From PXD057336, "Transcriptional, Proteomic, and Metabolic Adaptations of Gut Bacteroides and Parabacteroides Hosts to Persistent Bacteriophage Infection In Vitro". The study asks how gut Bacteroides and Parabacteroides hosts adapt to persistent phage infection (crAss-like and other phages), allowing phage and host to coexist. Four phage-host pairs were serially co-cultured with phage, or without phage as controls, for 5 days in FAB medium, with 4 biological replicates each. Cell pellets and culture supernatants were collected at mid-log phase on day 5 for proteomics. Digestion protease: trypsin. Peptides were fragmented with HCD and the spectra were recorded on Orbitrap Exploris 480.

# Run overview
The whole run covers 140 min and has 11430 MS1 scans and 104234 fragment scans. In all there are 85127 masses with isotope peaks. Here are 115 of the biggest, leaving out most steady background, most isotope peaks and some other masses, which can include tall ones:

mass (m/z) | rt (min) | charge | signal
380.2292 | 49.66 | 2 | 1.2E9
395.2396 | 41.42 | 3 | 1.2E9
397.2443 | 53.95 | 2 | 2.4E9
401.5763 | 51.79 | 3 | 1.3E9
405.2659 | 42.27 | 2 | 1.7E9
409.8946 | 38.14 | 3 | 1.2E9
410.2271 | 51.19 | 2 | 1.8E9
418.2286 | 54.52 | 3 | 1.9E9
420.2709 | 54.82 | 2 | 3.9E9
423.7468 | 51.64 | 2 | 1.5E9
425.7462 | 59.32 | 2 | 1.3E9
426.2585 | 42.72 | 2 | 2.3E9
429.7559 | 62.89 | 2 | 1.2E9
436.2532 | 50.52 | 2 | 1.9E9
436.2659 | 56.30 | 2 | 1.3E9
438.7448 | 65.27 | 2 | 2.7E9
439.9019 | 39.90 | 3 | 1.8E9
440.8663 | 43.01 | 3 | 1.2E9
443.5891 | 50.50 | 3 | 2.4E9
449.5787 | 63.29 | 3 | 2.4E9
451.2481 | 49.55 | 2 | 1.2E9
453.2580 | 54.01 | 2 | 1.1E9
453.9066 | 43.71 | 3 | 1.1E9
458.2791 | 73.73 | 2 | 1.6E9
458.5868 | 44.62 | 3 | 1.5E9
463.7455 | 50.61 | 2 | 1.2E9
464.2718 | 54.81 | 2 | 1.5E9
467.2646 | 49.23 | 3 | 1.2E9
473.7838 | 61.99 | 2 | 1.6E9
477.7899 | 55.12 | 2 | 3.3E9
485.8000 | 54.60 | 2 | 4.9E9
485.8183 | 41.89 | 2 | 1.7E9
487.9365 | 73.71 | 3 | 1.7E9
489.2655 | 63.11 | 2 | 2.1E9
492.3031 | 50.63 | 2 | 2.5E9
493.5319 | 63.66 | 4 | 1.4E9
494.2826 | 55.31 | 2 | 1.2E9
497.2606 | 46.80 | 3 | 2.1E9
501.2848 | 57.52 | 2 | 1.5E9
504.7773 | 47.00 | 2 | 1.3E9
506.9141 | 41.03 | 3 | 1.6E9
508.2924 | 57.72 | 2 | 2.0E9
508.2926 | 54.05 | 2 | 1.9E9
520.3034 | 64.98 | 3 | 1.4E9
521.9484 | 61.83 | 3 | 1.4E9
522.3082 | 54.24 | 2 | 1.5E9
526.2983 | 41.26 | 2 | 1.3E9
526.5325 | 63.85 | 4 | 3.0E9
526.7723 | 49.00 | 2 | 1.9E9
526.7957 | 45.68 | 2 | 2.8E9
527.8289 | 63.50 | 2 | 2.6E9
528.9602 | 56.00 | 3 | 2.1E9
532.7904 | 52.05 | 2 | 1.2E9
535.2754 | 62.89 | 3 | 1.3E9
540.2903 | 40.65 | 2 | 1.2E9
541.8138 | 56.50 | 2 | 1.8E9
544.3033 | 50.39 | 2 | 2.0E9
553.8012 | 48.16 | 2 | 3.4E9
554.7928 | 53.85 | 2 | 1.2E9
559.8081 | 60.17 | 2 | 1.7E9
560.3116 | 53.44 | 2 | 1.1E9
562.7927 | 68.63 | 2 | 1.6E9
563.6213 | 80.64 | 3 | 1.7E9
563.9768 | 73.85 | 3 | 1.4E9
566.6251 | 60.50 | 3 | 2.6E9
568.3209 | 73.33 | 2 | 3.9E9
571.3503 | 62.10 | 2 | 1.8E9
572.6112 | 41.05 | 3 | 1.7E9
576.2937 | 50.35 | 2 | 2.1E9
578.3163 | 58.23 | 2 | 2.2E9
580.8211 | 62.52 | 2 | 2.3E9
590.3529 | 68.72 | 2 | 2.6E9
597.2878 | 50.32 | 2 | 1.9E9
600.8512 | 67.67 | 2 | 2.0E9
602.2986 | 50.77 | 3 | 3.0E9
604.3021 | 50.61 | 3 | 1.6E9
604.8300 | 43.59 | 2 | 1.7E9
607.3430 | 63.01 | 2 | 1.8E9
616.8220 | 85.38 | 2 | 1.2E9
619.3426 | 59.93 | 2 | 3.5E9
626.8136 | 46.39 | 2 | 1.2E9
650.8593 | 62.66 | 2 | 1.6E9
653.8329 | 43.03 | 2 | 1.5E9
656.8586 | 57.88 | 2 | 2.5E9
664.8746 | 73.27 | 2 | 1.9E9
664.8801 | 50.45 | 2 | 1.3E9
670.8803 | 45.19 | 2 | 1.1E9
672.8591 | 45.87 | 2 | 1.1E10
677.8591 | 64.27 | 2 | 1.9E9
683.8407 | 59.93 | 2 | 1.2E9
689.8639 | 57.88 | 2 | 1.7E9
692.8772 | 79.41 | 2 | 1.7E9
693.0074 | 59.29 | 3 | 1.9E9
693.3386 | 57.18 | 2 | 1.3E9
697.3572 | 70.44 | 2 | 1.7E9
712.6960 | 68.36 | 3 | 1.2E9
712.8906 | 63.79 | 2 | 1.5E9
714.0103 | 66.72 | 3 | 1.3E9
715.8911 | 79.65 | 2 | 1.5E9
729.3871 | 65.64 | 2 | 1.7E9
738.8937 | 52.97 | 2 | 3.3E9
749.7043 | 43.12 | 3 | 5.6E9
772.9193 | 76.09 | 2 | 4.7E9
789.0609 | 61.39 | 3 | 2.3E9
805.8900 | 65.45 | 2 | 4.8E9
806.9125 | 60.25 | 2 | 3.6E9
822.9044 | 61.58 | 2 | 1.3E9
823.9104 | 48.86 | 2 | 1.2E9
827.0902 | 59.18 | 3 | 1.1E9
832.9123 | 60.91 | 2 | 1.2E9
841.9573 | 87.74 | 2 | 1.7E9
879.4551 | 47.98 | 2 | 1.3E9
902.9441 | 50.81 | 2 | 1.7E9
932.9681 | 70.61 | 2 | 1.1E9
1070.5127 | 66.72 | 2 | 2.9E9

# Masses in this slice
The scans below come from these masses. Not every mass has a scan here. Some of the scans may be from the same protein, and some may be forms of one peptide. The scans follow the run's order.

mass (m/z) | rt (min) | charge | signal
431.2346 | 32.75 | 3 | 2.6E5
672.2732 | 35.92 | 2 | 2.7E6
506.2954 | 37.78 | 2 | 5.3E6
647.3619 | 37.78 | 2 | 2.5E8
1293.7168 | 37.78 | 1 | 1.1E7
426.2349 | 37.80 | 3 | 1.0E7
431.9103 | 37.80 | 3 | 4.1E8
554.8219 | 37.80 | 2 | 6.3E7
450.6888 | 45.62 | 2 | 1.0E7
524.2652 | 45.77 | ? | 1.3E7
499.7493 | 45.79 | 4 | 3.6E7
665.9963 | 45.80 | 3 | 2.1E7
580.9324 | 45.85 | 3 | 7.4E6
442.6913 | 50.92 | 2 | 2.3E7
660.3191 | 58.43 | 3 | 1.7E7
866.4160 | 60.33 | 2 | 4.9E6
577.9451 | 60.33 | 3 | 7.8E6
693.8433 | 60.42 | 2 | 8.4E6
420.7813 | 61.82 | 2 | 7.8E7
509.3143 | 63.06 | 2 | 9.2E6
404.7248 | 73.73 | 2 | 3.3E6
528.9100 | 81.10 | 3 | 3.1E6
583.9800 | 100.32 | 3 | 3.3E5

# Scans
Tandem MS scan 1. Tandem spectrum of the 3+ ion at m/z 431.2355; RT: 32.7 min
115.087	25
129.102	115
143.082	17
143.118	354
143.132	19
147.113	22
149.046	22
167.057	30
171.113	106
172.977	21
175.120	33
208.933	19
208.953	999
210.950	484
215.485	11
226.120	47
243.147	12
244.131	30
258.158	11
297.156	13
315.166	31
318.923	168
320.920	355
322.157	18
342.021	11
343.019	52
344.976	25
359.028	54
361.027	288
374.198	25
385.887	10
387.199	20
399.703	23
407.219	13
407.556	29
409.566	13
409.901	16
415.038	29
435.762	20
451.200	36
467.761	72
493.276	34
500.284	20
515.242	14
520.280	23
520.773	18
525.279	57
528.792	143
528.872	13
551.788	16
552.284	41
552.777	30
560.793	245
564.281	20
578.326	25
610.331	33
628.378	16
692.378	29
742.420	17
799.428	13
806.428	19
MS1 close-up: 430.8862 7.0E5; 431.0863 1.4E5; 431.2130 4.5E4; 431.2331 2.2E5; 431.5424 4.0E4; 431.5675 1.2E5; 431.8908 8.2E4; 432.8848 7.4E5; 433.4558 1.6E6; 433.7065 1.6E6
Peak assignments: {"143.118": "a2", "560.793": "y9++", "528.792": "y9-CH4SO++", "171.113": "b2", "467.761": "y7++", "525.279": "y8++", "552.284": "y9-NH3++", "451.200": "y3", "493.276": "y8-CH4SO++", "610.331": "y10++", "175.120": "y1", "315.166": "int ADK", "407.556": "y10+++ M+1", "692.378": "y5", "374.198": "y9+++", "578.326": "y10-CH4SO++", "387.199": "y3-CH4SO", "564.281": "y4", "435.762": "y7-CH4SO++", "500.284": "y4-CH4SO", "806.428": "y6", "322.157": "y2", "742.420": "y6-CH4SO", "551.788": "y9-H2O++", "409.901": "prec-CH4SO+++ M+1", "628.378": "y5-CH4SO", "407.219": "y10+++", "409.566": "prec-CH4SO+++", "258.158": "y2-CH4SO"}
Best match: AVADKNKIEM[+15.9949]R picked at isotope +1
Reliability: 99%

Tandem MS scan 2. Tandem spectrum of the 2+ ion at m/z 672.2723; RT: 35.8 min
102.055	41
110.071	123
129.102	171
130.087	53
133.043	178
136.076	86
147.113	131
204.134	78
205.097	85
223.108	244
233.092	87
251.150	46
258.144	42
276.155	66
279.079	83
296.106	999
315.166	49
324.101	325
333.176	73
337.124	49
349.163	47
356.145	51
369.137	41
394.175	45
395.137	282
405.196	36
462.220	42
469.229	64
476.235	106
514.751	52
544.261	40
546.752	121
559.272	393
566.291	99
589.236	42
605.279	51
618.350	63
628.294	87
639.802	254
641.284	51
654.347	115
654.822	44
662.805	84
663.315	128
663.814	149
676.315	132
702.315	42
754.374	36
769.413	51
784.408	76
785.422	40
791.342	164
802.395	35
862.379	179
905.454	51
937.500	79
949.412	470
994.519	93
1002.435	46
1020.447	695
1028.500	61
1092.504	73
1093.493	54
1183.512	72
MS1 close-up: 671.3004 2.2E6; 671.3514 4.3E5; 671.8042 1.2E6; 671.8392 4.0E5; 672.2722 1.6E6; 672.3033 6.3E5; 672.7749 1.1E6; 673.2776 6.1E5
Peak assignments: {"296.106": "a2", "1020.447": "y10", "949.412": "y9", "324.101": "b2", "395.137": "b3", "862.379": "y8", "133.043": "a1", "129.102": "y1-H2O", "791.342": "y7", "676.315": "y6", "147.113": "y1", "476.235": "y4", "136.076": "imm. Y", "1183.512": "y11", "276.155": "y2", "130.087": "y1-NH3", "605.279": "y5", "1002.435": "y10-H2O", "258.144": "y2-H2O", "102.055": "imm. E", "405.196": "y3"}
Best match: C[+57.0215]YASADAEAEEK
Reliability: 99%

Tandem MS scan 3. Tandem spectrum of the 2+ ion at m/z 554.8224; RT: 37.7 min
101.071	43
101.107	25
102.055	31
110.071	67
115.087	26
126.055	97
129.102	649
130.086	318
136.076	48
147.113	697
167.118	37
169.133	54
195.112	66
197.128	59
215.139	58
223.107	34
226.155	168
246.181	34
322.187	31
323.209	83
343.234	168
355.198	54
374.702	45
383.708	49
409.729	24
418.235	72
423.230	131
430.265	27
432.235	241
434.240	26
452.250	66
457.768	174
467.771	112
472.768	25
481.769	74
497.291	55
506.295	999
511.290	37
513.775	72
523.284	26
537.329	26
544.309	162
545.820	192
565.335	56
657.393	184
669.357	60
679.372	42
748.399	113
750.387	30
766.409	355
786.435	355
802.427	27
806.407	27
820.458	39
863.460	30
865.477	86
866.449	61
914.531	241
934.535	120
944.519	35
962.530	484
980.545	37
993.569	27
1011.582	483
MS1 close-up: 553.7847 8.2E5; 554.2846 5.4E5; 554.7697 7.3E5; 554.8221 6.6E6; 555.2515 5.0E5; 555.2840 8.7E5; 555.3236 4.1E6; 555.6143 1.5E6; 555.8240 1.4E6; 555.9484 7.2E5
Peak assignments: {"506.295": "y10++", "147.113": "y1", "129.102": "y1-H2O", "962.530": "b10", "1011.582": "y10", "766.409": "b8", "786.435": "y8", "130.086": "y1-NH3", "432.235": "b9++", "914.531": "y9", "545.820": "prec-H2O++", "657.393": "y7", "457.768": "y9++", "226.155": "int PK", "343.234": "y3", "544.309": "y6", "423.230": "b9-H2O++", "934.535": "a10", "748.399": "b8-H2O", "323.209": "b3", "481.769": "b10++", "452.250": "b4", "195.112": "b2", "197.128": "int PV", "565.335": "b5", "497.291": "y10-H2O++", "169.133": "int PV-CO", "355.198": "int PKE", "383.708": "b8++", "374.702": "b8-H2O++", "679.372": "b7", "167.118": "a2", "944.519": "b10-H2O", "246.181": "y2", "102.055": "imm. E", "863.460": "b9", "430.265": "y4", "993.569": "y10-H2O", "434.240": "b4-H2O", "101.107": "imm. K", "472.768": "b10-H2O++"}
Best match: PPKEIGGSPVK
Reliability: 99%

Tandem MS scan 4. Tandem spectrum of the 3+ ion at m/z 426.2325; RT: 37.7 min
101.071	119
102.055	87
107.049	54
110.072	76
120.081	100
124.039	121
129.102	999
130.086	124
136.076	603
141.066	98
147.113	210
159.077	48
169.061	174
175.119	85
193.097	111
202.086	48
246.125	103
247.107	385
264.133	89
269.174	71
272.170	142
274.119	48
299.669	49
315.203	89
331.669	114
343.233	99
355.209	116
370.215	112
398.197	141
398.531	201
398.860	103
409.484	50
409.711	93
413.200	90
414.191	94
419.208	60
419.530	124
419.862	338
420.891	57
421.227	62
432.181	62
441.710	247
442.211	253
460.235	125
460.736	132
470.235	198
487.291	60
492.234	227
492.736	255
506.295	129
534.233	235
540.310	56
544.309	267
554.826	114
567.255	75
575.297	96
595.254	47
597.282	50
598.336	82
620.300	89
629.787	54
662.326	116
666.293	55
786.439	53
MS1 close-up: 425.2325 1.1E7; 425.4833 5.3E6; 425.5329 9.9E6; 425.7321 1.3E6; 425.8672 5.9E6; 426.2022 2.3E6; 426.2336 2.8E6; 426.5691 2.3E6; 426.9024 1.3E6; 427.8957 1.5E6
Against scan 3, the neutral mass is about 168.05 Da heavier. The two peak together, so the shorter may have broken off the longer in the ion source. Shared peaks include scan 3's y1, y3, y6, y8 and y10++. Moved by the same mass: that scan's b4 to 620.300 (b6 here).
Peak assignments: {"129.102": "y1-H2O", "544.309": "y6", "147.113": "y1", "169.061": "b2", "506.295": "y10++", "130.086": "y1-NH3", "554.826": "y11++", "370.215": "y11+++", "343.233": "y3", "141.066": "a2", "620.300": "b6", "102.055": "imm. E", "487.291": "y5", "786.439": "y8"}
Best match: AN[-17.0265]PPKEIGGSPVK
Reliability: 75%
Next best: something else, probability 25%

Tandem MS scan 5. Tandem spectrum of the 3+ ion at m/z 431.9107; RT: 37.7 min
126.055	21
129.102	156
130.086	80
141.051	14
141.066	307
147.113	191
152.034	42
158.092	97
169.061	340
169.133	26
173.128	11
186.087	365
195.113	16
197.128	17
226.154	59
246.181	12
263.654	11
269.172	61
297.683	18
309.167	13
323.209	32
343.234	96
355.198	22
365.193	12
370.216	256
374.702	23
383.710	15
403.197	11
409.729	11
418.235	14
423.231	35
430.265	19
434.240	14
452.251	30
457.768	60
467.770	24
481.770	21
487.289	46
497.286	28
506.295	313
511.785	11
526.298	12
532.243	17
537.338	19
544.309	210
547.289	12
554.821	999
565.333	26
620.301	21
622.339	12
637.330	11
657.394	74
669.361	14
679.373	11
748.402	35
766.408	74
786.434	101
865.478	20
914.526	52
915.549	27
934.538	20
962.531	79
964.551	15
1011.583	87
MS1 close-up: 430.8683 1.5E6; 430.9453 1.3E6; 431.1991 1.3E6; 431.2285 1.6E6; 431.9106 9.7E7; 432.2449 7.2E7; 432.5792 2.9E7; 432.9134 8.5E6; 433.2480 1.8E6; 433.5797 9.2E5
Against scan 3, this peptide measures about 185.08 Da heavier. The two peak together, so the shorter may have broken off the longer in the ion source. The peaks in common include that scan's y4, y6, y7, y8, y9, y9++, y10 and y10++. Shifted by that mass: that scan's b4 to 637.330 (b6 here).
Peak assignments: {"554.821": "y11++", "186.087": "b2", "169.061": "b2-NH3", "506.295": "y10++", "370.216": "y11+++", "544.309": "y6", "147.113": "y1", "129.102": "y1-H2O", "786.434": "y8", "158.092": "a2", "343.234": "y3", "1011.583": "y10", "130.086": "y1-NH3", "657.394": "y7", "457.768": "y9++", "226.154": "int PK", "914.526": "y9", "487.289": "y5", "323.209": "int PPK", "452.251": "int PPKE", "497.286": "y10-H2O++", "565.333": "int PPKEI", "169.133": "int PV-CO", "355.198": "int PKE", "620.301": "b6-NH3", "430.265": "y4", "197.128": "int PV", "195.113": "int PP", "246.181": "y2", "526.298": "y6-H2O", "263.654": "y6-H2O++", "637.330": "b6"}
Best match: ANPPKEIGGSPVK
Reliability: 99%

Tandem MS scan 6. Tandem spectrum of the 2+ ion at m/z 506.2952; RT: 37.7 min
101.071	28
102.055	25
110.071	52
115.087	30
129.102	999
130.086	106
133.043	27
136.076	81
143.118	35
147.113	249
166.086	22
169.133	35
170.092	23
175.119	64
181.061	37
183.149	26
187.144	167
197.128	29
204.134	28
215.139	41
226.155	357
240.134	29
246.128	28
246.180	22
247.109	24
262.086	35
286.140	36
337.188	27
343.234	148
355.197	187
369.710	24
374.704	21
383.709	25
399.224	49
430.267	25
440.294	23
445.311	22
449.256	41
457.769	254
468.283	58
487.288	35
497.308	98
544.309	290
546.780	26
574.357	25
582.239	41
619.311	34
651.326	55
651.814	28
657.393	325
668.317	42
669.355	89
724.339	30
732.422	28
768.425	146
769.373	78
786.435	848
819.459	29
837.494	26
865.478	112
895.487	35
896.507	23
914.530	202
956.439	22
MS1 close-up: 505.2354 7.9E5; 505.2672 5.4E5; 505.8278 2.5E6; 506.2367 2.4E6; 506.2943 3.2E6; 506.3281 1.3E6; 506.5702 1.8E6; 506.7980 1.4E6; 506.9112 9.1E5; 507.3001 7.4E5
Compared with scan 3, the neutral mass is about 97.05 Da lighter. The two peak together, so the shorter may have broken off the longer in the ion source. Recurring here: that scan's y2, y3, y4, y6, y7, y8, y9 and y9++. Shifted by that mass, divided by the ion's charge: that scan's b3 to 226.155 (b2 here), b4 to 355.197 (b3 here), b5 to 468.283 (b4 here), b8 to 669.355 (b7 here), b9++ to 383.709 (b8++ here).
Peak assignments: {"129.102": "y1-H2O", "786.435": "y8", "226.155": "b2", "657.393": "y7", "544.309": "y6", "457.769": "y9++", "147.113": "y1", "914.530": "y9", "355.197": "b3", "343.234": "y3", "768.425": "y8-H2O", "865.478": "b9", "130.086": "y1-NH3", "669.355": "b7", "468.283": "b4", "449.256": "y9-NH3++", "487.288": "y5", "169.133": "int PV-CO", "197.128": "int PV", "337.188": "b3-H2O", "383.709": "b8++", "430.267": "y4", "102.055": "imm. E", "246.180": "y2", "374.704": "b8-H2O++"}
Best match: PKEIGGSPVK
Reliability: 99%

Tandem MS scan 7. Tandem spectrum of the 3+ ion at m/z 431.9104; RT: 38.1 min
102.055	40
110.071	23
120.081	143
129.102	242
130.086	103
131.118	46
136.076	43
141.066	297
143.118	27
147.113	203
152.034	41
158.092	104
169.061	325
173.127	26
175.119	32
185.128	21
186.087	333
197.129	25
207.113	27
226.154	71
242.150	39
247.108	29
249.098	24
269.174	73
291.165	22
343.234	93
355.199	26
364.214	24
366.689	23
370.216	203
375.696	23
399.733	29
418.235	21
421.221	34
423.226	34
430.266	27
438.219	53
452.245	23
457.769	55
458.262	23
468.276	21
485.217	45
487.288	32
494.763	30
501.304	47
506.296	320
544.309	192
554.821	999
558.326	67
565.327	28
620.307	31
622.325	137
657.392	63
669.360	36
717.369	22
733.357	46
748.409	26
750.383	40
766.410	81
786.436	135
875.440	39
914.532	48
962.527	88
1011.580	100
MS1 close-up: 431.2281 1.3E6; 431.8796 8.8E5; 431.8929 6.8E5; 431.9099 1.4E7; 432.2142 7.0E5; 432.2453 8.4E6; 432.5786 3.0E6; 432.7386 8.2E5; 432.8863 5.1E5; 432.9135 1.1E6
Same precursor as scan 5 and at about the same time. Shared peaks include scan 5's y7, y8, y9, y9++, y10, y10++, y11++ and y11+++.
Peak assignments: {"554.821": "y11++", "186.087": "b2", "169.061": "b2-NH3", "506.296": "y10++", "129.102": "y1-H2O", "147.113": "y1", "370.216": "y11+++", "544.309": "y6", "786.436": "y8", "158.092": "a2", "130.086": "y1-NH3", "1011.580": "y10", "343.234": "y3", "226.154": "int PK", "657.392": "y7", "457.769": "y9++", "914.532": "y9", "102.055": "imm. E", "487.288": "y5", "620.307": "b6-NH3", "430.266": "y4", "355.199": "int PKE", "197.129": "int PV"}
Best match: ANPPKEIGGSPVK
Reliability: 99%

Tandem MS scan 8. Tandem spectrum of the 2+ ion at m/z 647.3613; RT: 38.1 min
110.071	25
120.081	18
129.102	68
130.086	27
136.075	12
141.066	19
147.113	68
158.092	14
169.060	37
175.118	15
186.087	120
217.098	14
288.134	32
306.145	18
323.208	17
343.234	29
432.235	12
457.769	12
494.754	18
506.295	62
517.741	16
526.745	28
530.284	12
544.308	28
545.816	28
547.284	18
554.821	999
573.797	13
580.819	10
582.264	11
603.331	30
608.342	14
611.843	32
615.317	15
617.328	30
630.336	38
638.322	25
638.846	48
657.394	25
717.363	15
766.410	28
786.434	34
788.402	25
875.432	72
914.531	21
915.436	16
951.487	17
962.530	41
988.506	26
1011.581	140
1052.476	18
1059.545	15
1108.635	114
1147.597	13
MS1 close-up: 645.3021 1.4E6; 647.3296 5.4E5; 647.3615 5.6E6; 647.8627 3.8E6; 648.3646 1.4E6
The same neutral mass as scan 7, in a different charge state and at about the same time. The peaks in common include that scan's y6, y7, y8, y9, y9++, y10, y10++ and y11++.
Peak assignments: {"554.821": "y11++", "1011.581": "y10", "186.087": "b2", "1108.635": "y11", "129.102": "y1-H2O", "147.113": "y1", "506.295": "y10++", "638.846": "prec-NH3++", "169.060": "b2-NH3", "786.434": "y8", "611.843": "y12++", "603.331": "y12-NH3++", "343.234": "y3", "545.816": "y11-H2O++", "544.308": "y6", "130.086": "y1-NH3", "657.394": "y7", "914.531": "y9", "951.487": "b10", "323.208": "int PPK", "158.092": "a2", "457.769": "y9++"}
Best match: ANPPKEIGGSPVK
Reliability: 99%

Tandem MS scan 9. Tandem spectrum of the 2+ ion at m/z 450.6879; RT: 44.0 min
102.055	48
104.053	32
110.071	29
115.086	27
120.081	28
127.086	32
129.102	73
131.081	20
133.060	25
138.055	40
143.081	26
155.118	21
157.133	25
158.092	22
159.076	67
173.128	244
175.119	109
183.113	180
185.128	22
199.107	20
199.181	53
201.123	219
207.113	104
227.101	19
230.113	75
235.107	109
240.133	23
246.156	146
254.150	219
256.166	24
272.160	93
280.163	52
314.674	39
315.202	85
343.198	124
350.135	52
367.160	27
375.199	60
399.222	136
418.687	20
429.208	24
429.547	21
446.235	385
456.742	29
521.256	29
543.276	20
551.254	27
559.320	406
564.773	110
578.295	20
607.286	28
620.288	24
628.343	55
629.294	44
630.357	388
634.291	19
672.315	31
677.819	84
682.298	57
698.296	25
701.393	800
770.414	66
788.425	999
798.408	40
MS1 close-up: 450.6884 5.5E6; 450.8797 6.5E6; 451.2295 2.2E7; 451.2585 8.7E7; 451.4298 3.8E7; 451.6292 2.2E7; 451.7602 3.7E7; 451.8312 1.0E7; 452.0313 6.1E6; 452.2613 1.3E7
Peak assignments: {"175.119": "y1", "104.053": "imm. M", "120.081": "imm. F", "551.254": "y4", "698.296": "y5", "158.092": "y1-NH3", "418.687": "prec-CH4SO++", "634.291": "y5-CH4SO"}
Best match: AMM[+15.9949]DNFR
Reliability: 70%
Next best: AM[+15.9949]MDNFR, probability 20%
Too few site-determining ions to place the modification firmly.
Apparently also in the isolation window: ISAAIAEAR, 2+, precursor 451.26. Ions: b2 201.123, y2 246.156, b3 272.160, b4 343.198, y3 375.199, y4 446.235, y5 559.320, y6 630.357, y7 701.393, y8 788.425

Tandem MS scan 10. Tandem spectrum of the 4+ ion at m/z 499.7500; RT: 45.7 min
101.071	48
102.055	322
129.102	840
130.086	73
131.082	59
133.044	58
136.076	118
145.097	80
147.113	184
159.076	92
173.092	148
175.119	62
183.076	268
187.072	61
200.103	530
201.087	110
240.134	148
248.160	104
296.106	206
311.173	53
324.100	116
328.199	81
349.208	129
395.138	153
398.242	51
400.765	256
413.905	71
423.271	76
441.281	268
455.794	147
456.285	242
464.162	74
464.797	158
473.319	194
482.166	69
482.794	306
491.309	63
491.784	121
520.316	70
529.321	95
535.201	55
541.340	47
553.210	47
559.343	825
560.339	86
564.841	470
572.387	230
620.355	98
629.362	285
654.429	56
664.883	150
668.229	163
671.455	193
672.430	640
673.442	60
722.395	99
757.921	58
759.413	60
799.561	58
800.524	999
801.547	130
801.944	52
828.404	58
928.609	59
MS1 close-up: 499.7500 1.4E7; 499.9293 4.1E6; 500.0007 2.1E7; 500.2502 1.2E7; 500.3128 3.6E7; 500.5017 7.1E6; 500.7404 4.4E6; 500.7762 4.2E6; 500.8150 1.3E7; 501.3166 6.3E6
Relative to scan 2, this peptide measures about 652.44 Da heavier. Shared peaks include that scan's b2, b3 and y1.
Peak assignments: {"129.102": "y1-H2O", "564.841": "y10++", "102.055": "imm. E", "629.362": "y11++", "456.285": "int EKVV", "572.387": "y5", "296.106": "a2", "473.319": "y4", "671.455": "y6", "147.113": "y1", "668.229": "b6", "464.797": "y8++", "395.138": "b3", "664.883": "y12++", "455.794": "y8-H2O++", "136.076": "imm. Y", "324.100": "b2", "722.395": "y13++", "620.355": "y11-H2O++", "529.321": "y9++", "464.162": "b4-H2O", "130.086": "y1-NH3", "520.316": "y9-H2O++", "482.166": "b4", "757.921": "y14++", "799.561": "y7", "133.044": "a1", "654.429": "y6-NH3", "535.201": "b5-H2O", "553.210": "b5"}
Best match: C[+57.0215]YASADAEAEEKVVAVRK
Reliability: 99%

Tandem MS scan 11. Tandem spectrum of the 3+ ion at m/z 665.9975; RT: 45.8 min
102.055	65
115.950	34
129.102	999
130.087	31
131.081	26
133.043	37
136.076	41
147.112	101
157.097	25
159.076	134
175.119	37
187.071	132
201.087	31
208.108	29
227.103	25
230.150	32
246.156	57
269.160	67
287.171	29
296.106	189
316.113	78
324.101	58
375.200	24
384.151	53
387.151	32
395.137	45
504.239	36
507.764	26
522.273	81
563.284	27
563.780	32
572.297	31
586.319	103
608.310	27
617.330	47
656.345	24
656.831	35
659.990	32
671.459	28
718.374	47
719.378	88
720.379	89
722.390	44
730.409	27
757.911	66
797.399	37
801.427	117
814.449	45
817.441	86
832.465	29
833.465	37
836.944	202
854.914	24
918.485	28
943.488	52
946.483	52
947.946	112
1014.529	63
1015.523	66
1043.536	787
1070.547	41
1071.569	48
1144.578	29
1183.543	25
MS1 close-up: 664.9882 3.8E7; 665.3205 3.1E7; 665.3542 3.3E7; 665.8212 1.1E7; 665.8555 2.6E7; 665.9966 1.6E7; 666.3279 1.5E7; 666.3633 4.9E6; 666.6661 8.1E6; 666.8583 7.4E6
The same neutral mass as scan 10, at another charge and at about the same time. Recurring here: scan 10's b2, b3, y1, y6, y13++ and y14++.
Peak assignments: {"129.102": "y1-H2O", "836.944": "y16++", "296.106": "a2", "801.427": "y15++", "147.112": "y1", "757.911": "y14++", "102.055": "imm. E", "324.101": "b2", "395.137": "b3", "722.390": "y13++", "136.076": "imm. Y", "133.043": "a1", "659.990": "prec-H2O+++", "130.087": "y1-NH3", "671.459": "y6", "918.485": "y17++"}
Best match: C[+57.0215]YASADAEAEEKVVAVRK
Reliability: 90%
Apparently also in the isolation window: GTKPESLIEEAR, 2+, precursor 665.35. Ions: b2 159.076, y1 175.119, y2 246.156, b3 287.171, y3 375.200, y4 504.239, y6 730.409, y7 817.441, y8 946.483, y9 1043.536

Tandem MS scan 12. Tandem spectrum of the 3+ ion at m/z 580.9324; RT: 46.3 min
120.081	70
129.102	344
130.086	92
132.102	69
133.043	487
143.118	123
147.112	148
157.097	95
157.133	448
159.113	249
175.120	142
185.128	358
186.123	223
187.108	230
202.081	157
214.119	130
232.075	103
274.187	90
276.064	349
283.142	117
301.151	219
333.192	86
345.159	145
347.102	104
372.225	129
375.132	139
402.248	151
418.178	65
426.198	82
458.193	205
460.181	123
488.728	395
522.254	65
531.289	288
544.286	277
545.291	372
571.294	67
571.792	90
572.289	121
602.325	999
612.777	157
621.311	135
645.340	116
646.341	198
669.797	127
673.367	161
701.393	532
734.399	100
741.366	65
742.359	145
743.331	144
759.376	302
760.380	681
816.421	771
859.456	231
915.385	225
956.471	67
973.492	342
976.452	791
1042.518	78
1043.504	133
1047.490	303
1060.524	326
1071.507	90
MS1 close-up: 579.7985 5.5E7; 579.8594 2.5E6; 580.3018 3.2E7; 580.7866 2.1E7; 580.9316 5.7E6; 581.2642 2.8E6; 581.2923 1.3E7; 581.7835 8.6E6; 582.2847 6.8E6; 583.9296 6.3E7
Peak assignments: none made
Best match: no confident match

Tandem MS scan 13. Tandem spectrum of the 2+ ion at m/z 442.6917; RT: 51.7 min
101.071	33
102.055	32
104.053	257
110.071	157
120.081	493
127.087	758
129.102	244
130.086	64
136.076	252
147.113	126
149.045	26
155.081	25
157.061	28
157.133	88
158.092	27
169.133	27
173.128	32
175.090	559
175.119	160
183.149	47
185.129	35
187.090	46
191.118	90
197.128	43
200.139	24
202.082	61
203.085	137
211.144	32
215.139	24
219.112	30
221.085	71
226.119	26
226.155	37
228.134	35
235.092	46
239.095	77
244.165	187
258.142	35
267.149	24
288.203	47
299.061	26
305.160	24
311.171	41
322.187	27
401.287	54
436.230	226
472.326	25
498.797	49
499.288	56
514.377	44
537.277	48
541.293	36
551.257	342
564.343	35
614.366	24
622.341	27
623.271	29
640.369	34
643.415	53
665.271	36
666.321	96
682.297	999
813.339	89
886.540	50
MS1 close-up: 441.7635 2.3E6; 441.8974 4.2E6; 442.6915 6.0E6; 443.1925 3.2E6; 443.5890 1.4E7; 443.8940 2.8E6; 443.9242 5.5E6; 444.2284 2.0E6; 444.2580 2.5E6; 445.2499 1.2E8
Peak assignments: {"682.297": "y5", "175.090": "a2", "120.081": "imm. F", "551.257": "y4", "104.053": "imm. M", "436.230": "y3", "175.119": "y1", "203.085": "b2", "813.339": "y6", "665.271": "y5-NH3", "158.092": "y1-NH3", "322.187": "y2", "305.160": "y2-NH3"}
Best match: AMMDNFR
Reliability: 99%

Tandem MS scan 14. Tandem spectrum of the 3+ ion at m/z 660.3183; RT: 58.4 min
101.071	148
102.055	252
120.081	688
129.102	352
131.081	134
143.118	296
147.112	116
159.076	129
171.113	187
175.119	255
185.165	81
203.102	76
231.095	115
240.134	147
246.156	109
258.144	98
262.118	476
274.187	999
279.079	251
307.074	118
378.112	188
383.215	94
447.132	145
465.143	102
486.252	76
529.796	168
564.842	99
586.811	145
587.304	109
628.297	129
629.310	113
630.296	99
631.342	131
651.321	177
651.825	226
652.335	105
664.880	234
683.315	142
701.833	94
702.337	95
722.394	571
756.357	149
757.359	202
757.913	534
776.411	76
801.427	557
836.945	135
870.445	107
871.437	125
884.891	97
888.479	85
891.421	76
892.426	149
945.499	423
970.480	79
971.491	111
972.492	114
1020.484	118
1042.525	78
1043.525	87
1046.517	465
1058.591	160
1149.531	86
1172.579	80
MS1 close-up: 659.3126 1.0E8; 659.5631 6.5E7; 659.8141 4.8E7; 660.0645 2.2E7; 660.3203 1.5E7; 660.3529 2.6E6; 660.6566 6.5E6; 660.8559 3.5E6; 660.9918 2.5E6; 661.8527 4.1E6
Peak assignments: {"722.394": "y13++", "801.427": "y15++", "757.913": "y14++", "129.102": "y1-H2O", "102.055": "imm. E", "279.079": "a2", "664.880": "y12++", "378.112": "b3", "447.132": "b4-H2O", "836.945": "y16++", "307.074": "b2", "147.112": "y1", "465.143": "b4", "564.842": "y10++", "486.252": "int EEKV"}
Best match: C[+39.9949]YASADAEAEEKVVAVRK
Reliability: 40%
Next best: something else, probability 60%

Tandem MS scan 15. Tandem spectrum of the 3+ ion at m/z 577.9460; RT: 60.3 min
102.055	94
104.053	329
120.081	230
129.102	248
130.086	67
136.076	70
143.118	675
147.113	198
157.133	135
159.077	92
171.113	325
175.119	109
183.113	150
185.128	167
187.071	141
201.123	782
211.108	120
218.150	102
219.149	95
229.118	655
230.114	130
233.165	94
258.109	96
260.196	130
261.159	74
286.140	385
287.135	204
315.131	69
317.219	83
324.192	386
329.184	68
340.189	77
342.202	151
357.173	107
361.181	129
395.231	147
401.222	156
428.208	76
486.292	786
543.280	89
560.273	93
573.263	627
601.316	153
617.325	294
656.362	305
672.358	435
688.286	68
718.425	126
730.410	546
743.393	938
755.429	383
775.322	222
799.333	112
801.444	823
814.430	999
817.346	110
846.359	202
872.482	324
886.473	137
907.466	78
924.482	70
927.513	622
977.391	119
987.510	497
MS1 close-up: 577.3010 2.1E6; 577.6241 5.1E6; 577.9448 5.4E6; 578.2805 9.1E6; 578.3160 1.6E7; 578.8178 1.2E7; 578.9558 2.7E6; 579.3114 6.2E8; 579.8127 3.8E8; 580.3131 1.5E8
Peak assignments: {"573.263": "y5", "755.429": "b7", "104.053": "imm. M", "656.362": "b6", "775.322": "y7", "287.135": "y5++", "846.359": "y8", "886.473": "b8", "361.181": "y3", "977.391": "y9", "175.119": "y1", "543.280": "b5", "340.189": "b3-NH3", "688.286": "y6"}
Best match: KIDADIVMASDPDADR
Reliability: 99%
Apparently also in the isolation window: EVLAAADPELK, 2+, precursor 578.32. Ions: y1 147.113, b2 229.118, y2 260.196, b3 342.202, y4 486.292, y5 601.316, y6 672.358, y7 743.393, y8 814.430, y9 927.513

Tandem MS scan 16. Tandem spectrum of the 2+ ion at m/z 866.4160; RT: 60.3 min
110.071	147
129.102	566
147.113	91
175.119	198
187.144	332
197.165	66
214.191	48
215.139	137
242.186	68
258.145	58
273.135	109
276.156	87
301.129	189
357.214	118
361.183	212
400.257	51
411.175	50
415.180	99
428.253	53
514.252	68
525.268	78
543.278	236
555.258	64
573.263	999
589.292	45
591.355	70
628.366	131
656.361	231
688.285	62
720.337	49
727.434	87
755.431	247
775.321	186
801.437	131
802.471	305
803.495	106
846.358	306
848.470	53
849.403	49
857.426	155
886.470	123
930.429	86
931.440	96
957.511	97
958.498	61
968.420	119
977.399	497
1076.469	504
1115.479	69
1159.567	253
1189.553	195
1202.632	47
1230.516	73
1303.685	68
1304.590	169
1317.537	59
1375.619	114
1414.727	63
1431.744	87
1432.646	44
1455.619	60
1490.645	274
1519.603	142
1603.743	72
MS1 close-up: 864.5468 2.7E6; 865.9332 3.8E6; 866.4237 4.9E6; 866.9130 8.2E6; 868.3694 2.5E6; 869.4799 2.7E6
Same neutral mass as scan 15, at another charge and at about the same time. The peaks in common include that scan's b8, y1, y3, y5, y6, y7, y8 and y9.
Peak assignments: {"573.263": "y5", "1076.469": "y10", "977.399": "y9", "846.358": "y8", "1490.645": "y14", "1159.567": "b11", "755.431": "b7", "543.278": "b5", "656.361": "b6", "361.183": "y3", "175.119": "y1", "1189.553": "y11", "775.321": "y7", "1304.590": "y12", "628.366": "a6", "886.470": "b8", "357.214": "b3", "1375.619": "y13", "415.180": "int IDAD", "957.511": "b9", "727.434": "a7", "525.268": "b5-H2O", "242.186": "b2", "555.258": "y5-H2O", "688.285": "y6", "428.253": "b4", "400.257": "a4", "214.191": "a2"}
Best match: KIDADIVMASDPDADR
Reliability: 99%
Apparently also in the isolation window: TLSDSDFTM[+15.9949]MNAQEK, 2+, precursor 867.37. Ions: y1 147.113, b2 215.139, y2 276.156, y5 589.292, y6 720.337, y8 968.420, y9 1115.479, y10 1230.516, y13 1519.603

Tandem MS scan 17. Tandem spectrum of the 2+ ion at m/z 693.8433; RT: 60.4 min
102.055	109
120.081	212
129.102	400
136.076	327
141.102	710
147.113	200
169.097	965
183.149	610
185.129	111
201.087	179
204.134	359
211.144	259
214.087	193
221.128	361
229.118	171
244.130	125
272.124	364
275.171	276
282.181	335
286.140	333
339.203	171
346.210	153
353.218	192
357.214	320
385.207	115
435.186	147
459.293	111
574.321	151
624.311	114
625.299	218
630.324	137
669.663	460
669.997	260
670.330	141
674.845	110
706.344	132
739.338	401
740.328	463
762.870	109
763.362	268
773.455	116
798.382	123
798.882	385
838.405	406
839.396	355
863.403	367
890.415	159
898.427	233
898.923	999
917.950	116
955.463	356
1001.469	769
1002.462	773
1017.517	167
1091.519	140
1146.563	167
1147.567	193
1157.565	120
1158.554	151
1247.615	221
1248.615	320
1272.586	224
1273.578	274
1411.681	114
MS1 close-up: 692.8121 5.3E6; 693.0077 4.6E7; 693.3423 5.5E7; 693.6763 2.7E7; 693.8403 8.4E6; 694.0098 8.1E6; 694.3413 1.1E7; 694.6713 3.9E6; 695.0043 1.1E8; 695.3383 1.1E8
Peak assignments: none made
Best match: none found
Seems to contain ions of: APIAEANYTEDEAKDLAAGK, 3+, precursor 693.01. Ions: y1 147.113, b2 169.097, y2 204.134, y3 275.171, b3 282.181, y4 346.210, b4 353.218, y5 459.293, y6 574.321, y8 773.455, y10 1017.517, y11 1146.563, y12 1247.615

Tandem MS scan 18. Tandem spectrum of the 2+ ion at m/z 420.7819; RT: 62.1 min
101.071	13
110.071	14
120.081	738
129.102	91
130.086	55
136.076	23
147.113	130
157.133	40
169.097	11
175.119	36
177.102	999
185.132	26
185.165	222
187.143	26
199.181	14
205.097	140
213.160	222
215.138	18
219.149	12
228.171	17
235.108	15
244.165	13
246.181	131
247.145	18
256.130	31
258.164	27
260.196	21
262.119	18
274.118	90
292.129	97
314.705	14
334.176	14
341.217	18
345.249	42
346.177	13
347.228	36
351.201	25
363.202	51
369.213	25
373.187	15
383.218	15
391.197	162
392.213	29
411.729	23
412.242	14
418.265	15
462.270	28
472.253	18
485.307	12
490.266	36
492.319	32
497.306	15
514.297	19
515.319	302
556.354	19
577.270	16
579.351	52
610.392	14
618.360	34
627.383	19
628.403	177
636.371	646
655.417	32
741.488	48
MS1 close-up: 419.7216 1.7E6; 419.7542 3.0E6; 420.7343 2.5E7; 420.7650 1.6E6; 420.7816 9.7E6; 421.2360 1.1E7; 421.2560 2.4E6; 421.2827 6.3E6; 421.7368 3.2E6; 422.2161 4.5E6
Peak assignments: {"515.319": "y5", "213.160": "b2", "185.165": "a2", "628.403": "y6", "147.113": "y1", "129.102": "y1-H2O", "130.086": "y1-NH3", "741.488": "y7", "347.228": "y3", "256.130": "int PAS", "258.164": "y5++", "369.213": "int IPAS", "260.196": "y2", "418.265": "y4", "497.306": "y5-H2O", "314.705": "y6++", "610.392": "y6-H2O"}
Best match: VLIPASLK
Reliability: 99%
Apparently also in the isolation window: GFGSFVVK, 2+, precursor 420.73. Ions: b2 205.097, y2 246.181, b3 262.119, y3 345.249, y4 492.319, y5 579.351, y6 636.371

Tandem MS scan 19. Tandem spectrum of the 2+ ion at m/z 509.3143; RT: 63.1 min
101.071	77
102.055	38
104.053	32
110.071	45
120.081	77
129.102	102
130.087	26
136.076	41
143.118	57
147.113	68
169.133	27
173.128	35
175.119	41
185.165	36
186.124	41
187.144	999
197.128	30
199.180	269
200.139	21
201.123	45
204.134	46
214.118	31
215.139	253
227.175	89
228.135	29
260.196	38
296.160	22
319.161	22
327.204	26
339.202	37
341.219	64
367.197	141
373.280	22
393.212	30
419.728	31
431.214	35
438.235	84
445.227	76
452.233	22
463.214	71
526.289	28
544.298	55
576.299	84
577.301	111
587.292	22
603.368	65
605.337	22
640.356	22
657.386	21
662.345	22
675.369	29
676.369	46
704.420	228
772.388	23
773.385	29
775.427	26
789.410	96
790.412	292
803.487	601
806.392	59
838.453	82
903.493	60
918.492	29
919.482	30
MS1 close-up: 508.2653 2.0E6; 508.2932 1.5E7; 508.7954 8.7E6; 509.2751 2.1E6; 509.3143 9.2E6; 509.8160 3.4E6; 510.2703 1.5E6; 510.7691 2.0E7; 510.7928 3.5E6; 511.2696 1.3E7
Peak assignments: {"187.144": "a2", "803.487": "y7", "215.139": "b2", "704.420": "y6", "129.102": "y1-H2O", "445.227": "int TTEL", "147.113": "y1", "603.368": "y5", "201.123": "int VT", "102.055": "imm. E", "260.196": "y2", "431.214": "int VTTE", "173.128": "int VT-CO", "197.128": "b2-H2O", "130.087": "y1-NH3", "373.280": "y3"}
Best match: TIVTTELIK
Reliability: 99%
Apparently also in the isolation window: IINVLGSDGK, 2+, precursor 508.29. Ions: y2 204.134, b2 227.175, y3 319.161, b3 341.219, y5 463.214, y6 576.299, y7 675.369, y8 789.410

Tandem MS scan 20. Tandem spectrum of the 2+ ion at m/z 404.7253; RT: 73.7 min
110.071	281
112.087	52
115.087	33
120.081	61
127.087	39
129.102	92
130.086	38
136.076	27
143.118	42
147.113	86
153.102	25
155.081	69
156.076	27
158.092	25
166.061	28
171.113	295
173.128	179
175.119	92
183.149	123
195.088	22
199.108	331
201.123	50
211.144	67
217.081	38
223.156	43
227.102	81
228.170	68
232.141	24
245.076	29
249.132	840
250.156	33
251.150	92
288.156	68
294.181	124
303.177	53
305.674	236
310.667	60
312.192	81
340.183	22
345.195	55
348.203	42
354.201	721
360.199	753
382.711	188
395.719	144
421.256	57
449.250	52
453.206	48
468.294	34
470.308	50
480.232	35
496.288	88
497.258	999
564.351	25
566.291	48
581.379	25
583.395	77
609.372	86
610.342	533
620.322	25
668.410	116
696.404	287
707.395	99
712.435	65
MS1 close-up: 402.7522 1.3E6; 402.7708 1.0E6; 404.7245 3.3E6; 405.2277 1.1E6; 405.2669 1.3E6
Peak assignments: {"497.258": "y5", "249.132": "y5++", "360.199": "y4", "354.201": "y7++", "610.342": "y6", "199.108": "b2", "171.113": "a2", "110.071": "imm. H", "305.674": "y6++", "395.719": "prec-H2O++", "294.181": "b3-H2O", "183.149": "int PL-CO", "707.395": "y7", "251.150": "int LH", "175.119": "y1", "312.192": "b3", "211.144": "int PL", "421.256": "a4", "303.177": "y3", "112.087": "imm. R-NH3", "449.250": "b4", "223.156": "int LH-CO", "348.203": "int PLH", "480.232": "y5-NH3", "158.092": "y1-NH3", "232.141": "y2", "195.088": "int HG"}
Best match: TPLHGAGR
Reliability: 99%

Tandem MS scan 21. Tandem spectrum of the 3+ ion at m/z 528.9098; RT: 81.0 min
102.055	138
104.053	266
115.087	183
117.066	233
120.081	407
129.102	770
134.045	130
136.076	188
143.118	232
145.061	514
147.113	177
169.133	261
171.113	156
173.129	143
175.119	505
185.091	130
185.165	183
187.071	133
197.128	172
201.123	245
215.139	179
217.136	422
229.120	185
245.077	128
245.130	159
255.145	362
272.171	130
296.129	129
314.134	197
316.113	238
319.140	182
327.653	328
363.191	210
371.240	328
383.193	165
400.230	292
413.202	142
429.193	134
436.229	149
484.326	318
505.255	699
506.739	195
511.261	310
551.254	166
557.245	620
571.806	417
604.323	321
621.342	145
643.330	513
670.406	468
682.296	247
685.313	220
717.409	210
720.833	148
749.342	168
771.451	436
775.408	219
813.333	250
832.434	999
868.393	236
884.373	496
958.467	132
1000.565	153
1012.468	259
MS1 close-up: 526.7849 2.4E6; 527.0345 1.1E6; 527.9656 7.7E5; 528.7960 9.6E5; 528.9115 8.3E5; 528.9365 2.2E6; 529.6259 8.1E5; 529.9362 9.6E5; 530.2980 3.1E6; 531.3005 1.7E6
Compared with scan 13, the neutral mass is about 700.34 Da heavier. The peaks in common include that scan's y1, y3, y4, y5 and y6.
Peak assignments: {"145.061": "b2", "175.119": "y1", "884.373": "y7", "120.081": "imm. F", "104.053": "imm. M", "1012.468": "y8", "813.333": "y6", "682.296": "y5", "316.113": "int ADE", "117.066": "a2", "685.313": "y11++", "506.739": "y8++", "749.342": "y13++", "551.254": "y4", "436.229": "y3", "720.833": "y12++", "102.055": "imm. E"}
Best match: SGADEIKAMMDNFR
Reliability: 99%
Apparently also in the isolation window: GTHFNPVDLVC[+57.0215]AVR, 3+, precursor 528.94. Ions: y4 505.255, b5 557.245, y5 604.323, y6 717.409, y7 832.434, b8 868.393

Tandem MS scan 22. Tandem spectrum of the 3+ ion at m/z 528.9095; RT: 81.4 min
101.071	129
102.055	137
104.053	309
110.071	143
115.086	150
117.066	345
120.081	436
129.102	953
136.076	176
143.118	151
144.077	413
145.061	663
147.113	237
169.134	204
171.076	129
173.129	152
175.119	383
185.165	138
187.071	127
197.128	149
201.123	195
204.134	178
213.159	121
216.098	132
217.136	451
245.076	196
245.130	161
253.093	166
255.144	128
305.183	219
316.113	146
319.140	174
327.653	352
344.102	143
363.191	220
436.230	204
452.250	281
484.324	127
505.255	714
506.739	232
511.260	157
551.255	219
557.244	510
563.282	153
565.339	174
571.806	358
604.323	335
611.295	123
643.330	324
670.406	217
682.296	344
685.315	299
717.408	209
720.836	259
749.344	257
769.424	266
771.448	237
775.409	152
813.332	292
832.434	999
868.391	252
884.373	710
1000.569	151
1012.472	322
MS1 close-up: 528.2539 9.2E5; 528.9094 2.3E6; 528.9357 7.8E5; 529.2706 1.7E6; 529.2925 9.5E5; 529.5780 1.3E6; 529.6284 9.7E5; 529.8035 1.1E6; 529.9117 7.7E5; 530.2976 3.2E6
The same precursor as scan 21 and at about the same time. The peaks in common include scan 21's y5, y6, y7, y8, y8++, y11++, y12++ and y13++.
Peak assignments: {"884.373": "y7", "145.061": "b2", "120.081": "imm. F", "175.119": "y1", "117.066": "a2", "682.296": "y5", "1012.472": "y8", "104.053": "imm. M", "685.315": "y11++", "813.332": "y6", "720.836": "y12++", "749.344": "y13++", "506.739": "y8++", "551.255": "y4", "436.230": "y3", "563.282": "y9++", "316.113": "int ADE", "102.055": "imm. E", "216.098": "b3"}
Best match: SGADEIKAMMDNFR
Reliability: 99%
Apparently also in the isolation window: GTHFNPVDLVC[+57.0215]AVR, 3+, precursor 528.94. Ions: y4 505.255, b5 557.244, y5 604.323, y6 717.408, y7 832.434, b8 868.391

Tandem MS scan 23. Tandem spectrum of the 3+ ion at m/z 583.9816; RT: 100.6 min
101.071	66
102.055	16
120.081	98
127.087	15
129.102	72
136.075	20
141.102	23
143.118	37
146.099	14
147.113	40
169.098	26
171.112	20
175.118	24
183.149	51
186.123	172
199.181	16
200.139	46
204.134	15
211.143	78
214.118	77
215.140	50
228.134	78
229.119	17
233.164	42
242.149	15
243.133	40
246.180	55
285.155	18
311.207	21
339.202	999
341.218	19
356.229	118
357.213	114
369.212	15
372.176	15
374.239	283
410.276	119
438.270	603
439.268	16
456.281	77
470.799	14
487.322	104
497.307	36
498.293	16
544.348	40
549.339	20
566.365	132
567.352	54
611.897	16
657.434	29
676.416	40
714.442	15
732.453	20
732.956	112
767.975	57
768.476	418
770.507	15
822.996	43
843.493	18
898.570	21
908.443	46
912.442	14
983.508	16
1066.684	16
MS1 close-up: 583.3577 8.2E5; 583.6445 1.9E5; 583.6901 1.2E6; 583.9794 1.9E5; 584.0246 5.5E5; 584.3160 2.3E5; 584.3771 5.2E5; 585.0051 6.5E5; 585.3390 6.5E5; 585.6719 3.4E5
Peak assignments: none made
Best match: unidentified

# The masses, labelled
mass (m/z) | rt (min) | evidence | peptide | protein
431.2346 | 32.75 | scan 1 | AVADKNKIEM[+15.9949]R picked at isotope +1 | Phospho-sugar mutase (A0AAQ0LQ34)
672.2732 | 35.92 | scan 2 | C[+57.0215]YASADAEAEEK | Phospho-sugar mutase (A0AAQ0LQ34)
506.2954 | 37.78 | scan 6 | PKEIGGSPVK | Phospho-sugar mutase (A0AAQ0LQ34)
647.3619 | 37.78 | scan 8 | ANPPKEIGGSPVK | Phospho-sugar mutase (A0AAQ0LQ34)
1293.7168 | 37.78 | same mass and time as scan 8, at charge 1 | ANPPKEIGGSPVK | Phospho-sugar mutase (A0AAQ0LQ34)
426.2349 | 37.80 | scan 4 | AN[-17.0265]PPKEIGGSPVK (uncertain) | Phospho-sugar mutase (A0AAQ0LQ34), if the peptide is right
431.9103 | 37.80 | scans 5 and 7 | ANPPKEIGGSPVK | Phospho-sugar mutase (A0AAQ0LQ34)
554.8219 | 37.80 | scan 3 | PPKEIGGSPVK | Phospho-sugar mutase (A0AAQ0LQ34)
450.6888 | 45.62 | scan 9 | AMM[+15.9949]DNFR (site uncertain) | Phospho-sugar mutase (A0AAQ0LQ34)
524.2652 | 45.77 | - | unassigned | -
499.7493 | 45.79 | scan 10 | C[+57.0215]YASADAEAEEKVVAVRK | Phospho-sugar mutase (A0AAQ0LQ34)
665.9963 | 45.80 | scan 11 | C[+57.0215]YASADAEAEEKVVAVRK | Phospho-sugar mutase (A0AAQ0LQ34)
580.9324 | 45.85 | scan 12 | unassigned | -
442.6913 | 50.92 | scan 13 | AMMDNFR | Phospho-sugar mutase (A0AAQ0LQ34)
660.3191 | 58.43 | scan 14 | C[+39.9949]YASADAEAEEKVVAVRK (only a guess) | Phospho-sugar mutase (A0AAQ0LQ34), if the peptide is right
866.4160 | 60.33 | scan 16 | KIDADIVMASDPDADR | Phospho-sugar mutase (A0AAQ0LQ34)
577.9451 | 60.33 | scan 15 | KIDADIVMASDPDADR | Phospho-sugar mutase (A0AAQ0LQ34)
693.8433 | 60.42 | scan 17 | unassigned | -
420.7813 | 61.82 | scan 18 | VLIPASLK | Phospho-sugar mutase (A0AAQ0LQ34)
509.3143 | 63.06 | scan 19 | TIVTTELIK | Phospho-sugar mutase (A0AAQ0LQ34)
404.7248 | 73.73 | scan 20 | TPLHGAGR | Phospho-sugar mutase (A0AAQ0LQ34)
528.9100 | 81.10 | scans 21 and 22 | SGADEIKAMMDNFR | Phospho-sugar mutase (A0AAQ0LQ34)
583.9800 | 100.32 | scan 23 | unassigned | -

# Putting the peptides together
- Scans 1, 2, 3, 5, 6, 7, 8, 9, 10, 11, 13, 15, 16, 18, 19, 20, 21 and 22: 12 peptides of Phospho-sugar mutase (DWX27_08045, A0AAQ0LQ34, Bacteroides intestinalis). These scans cover residues 238-253, 296-311, 358-377, 468-494 and 559-576 of its 580 residues. Scans 4 and 14 may belong here too.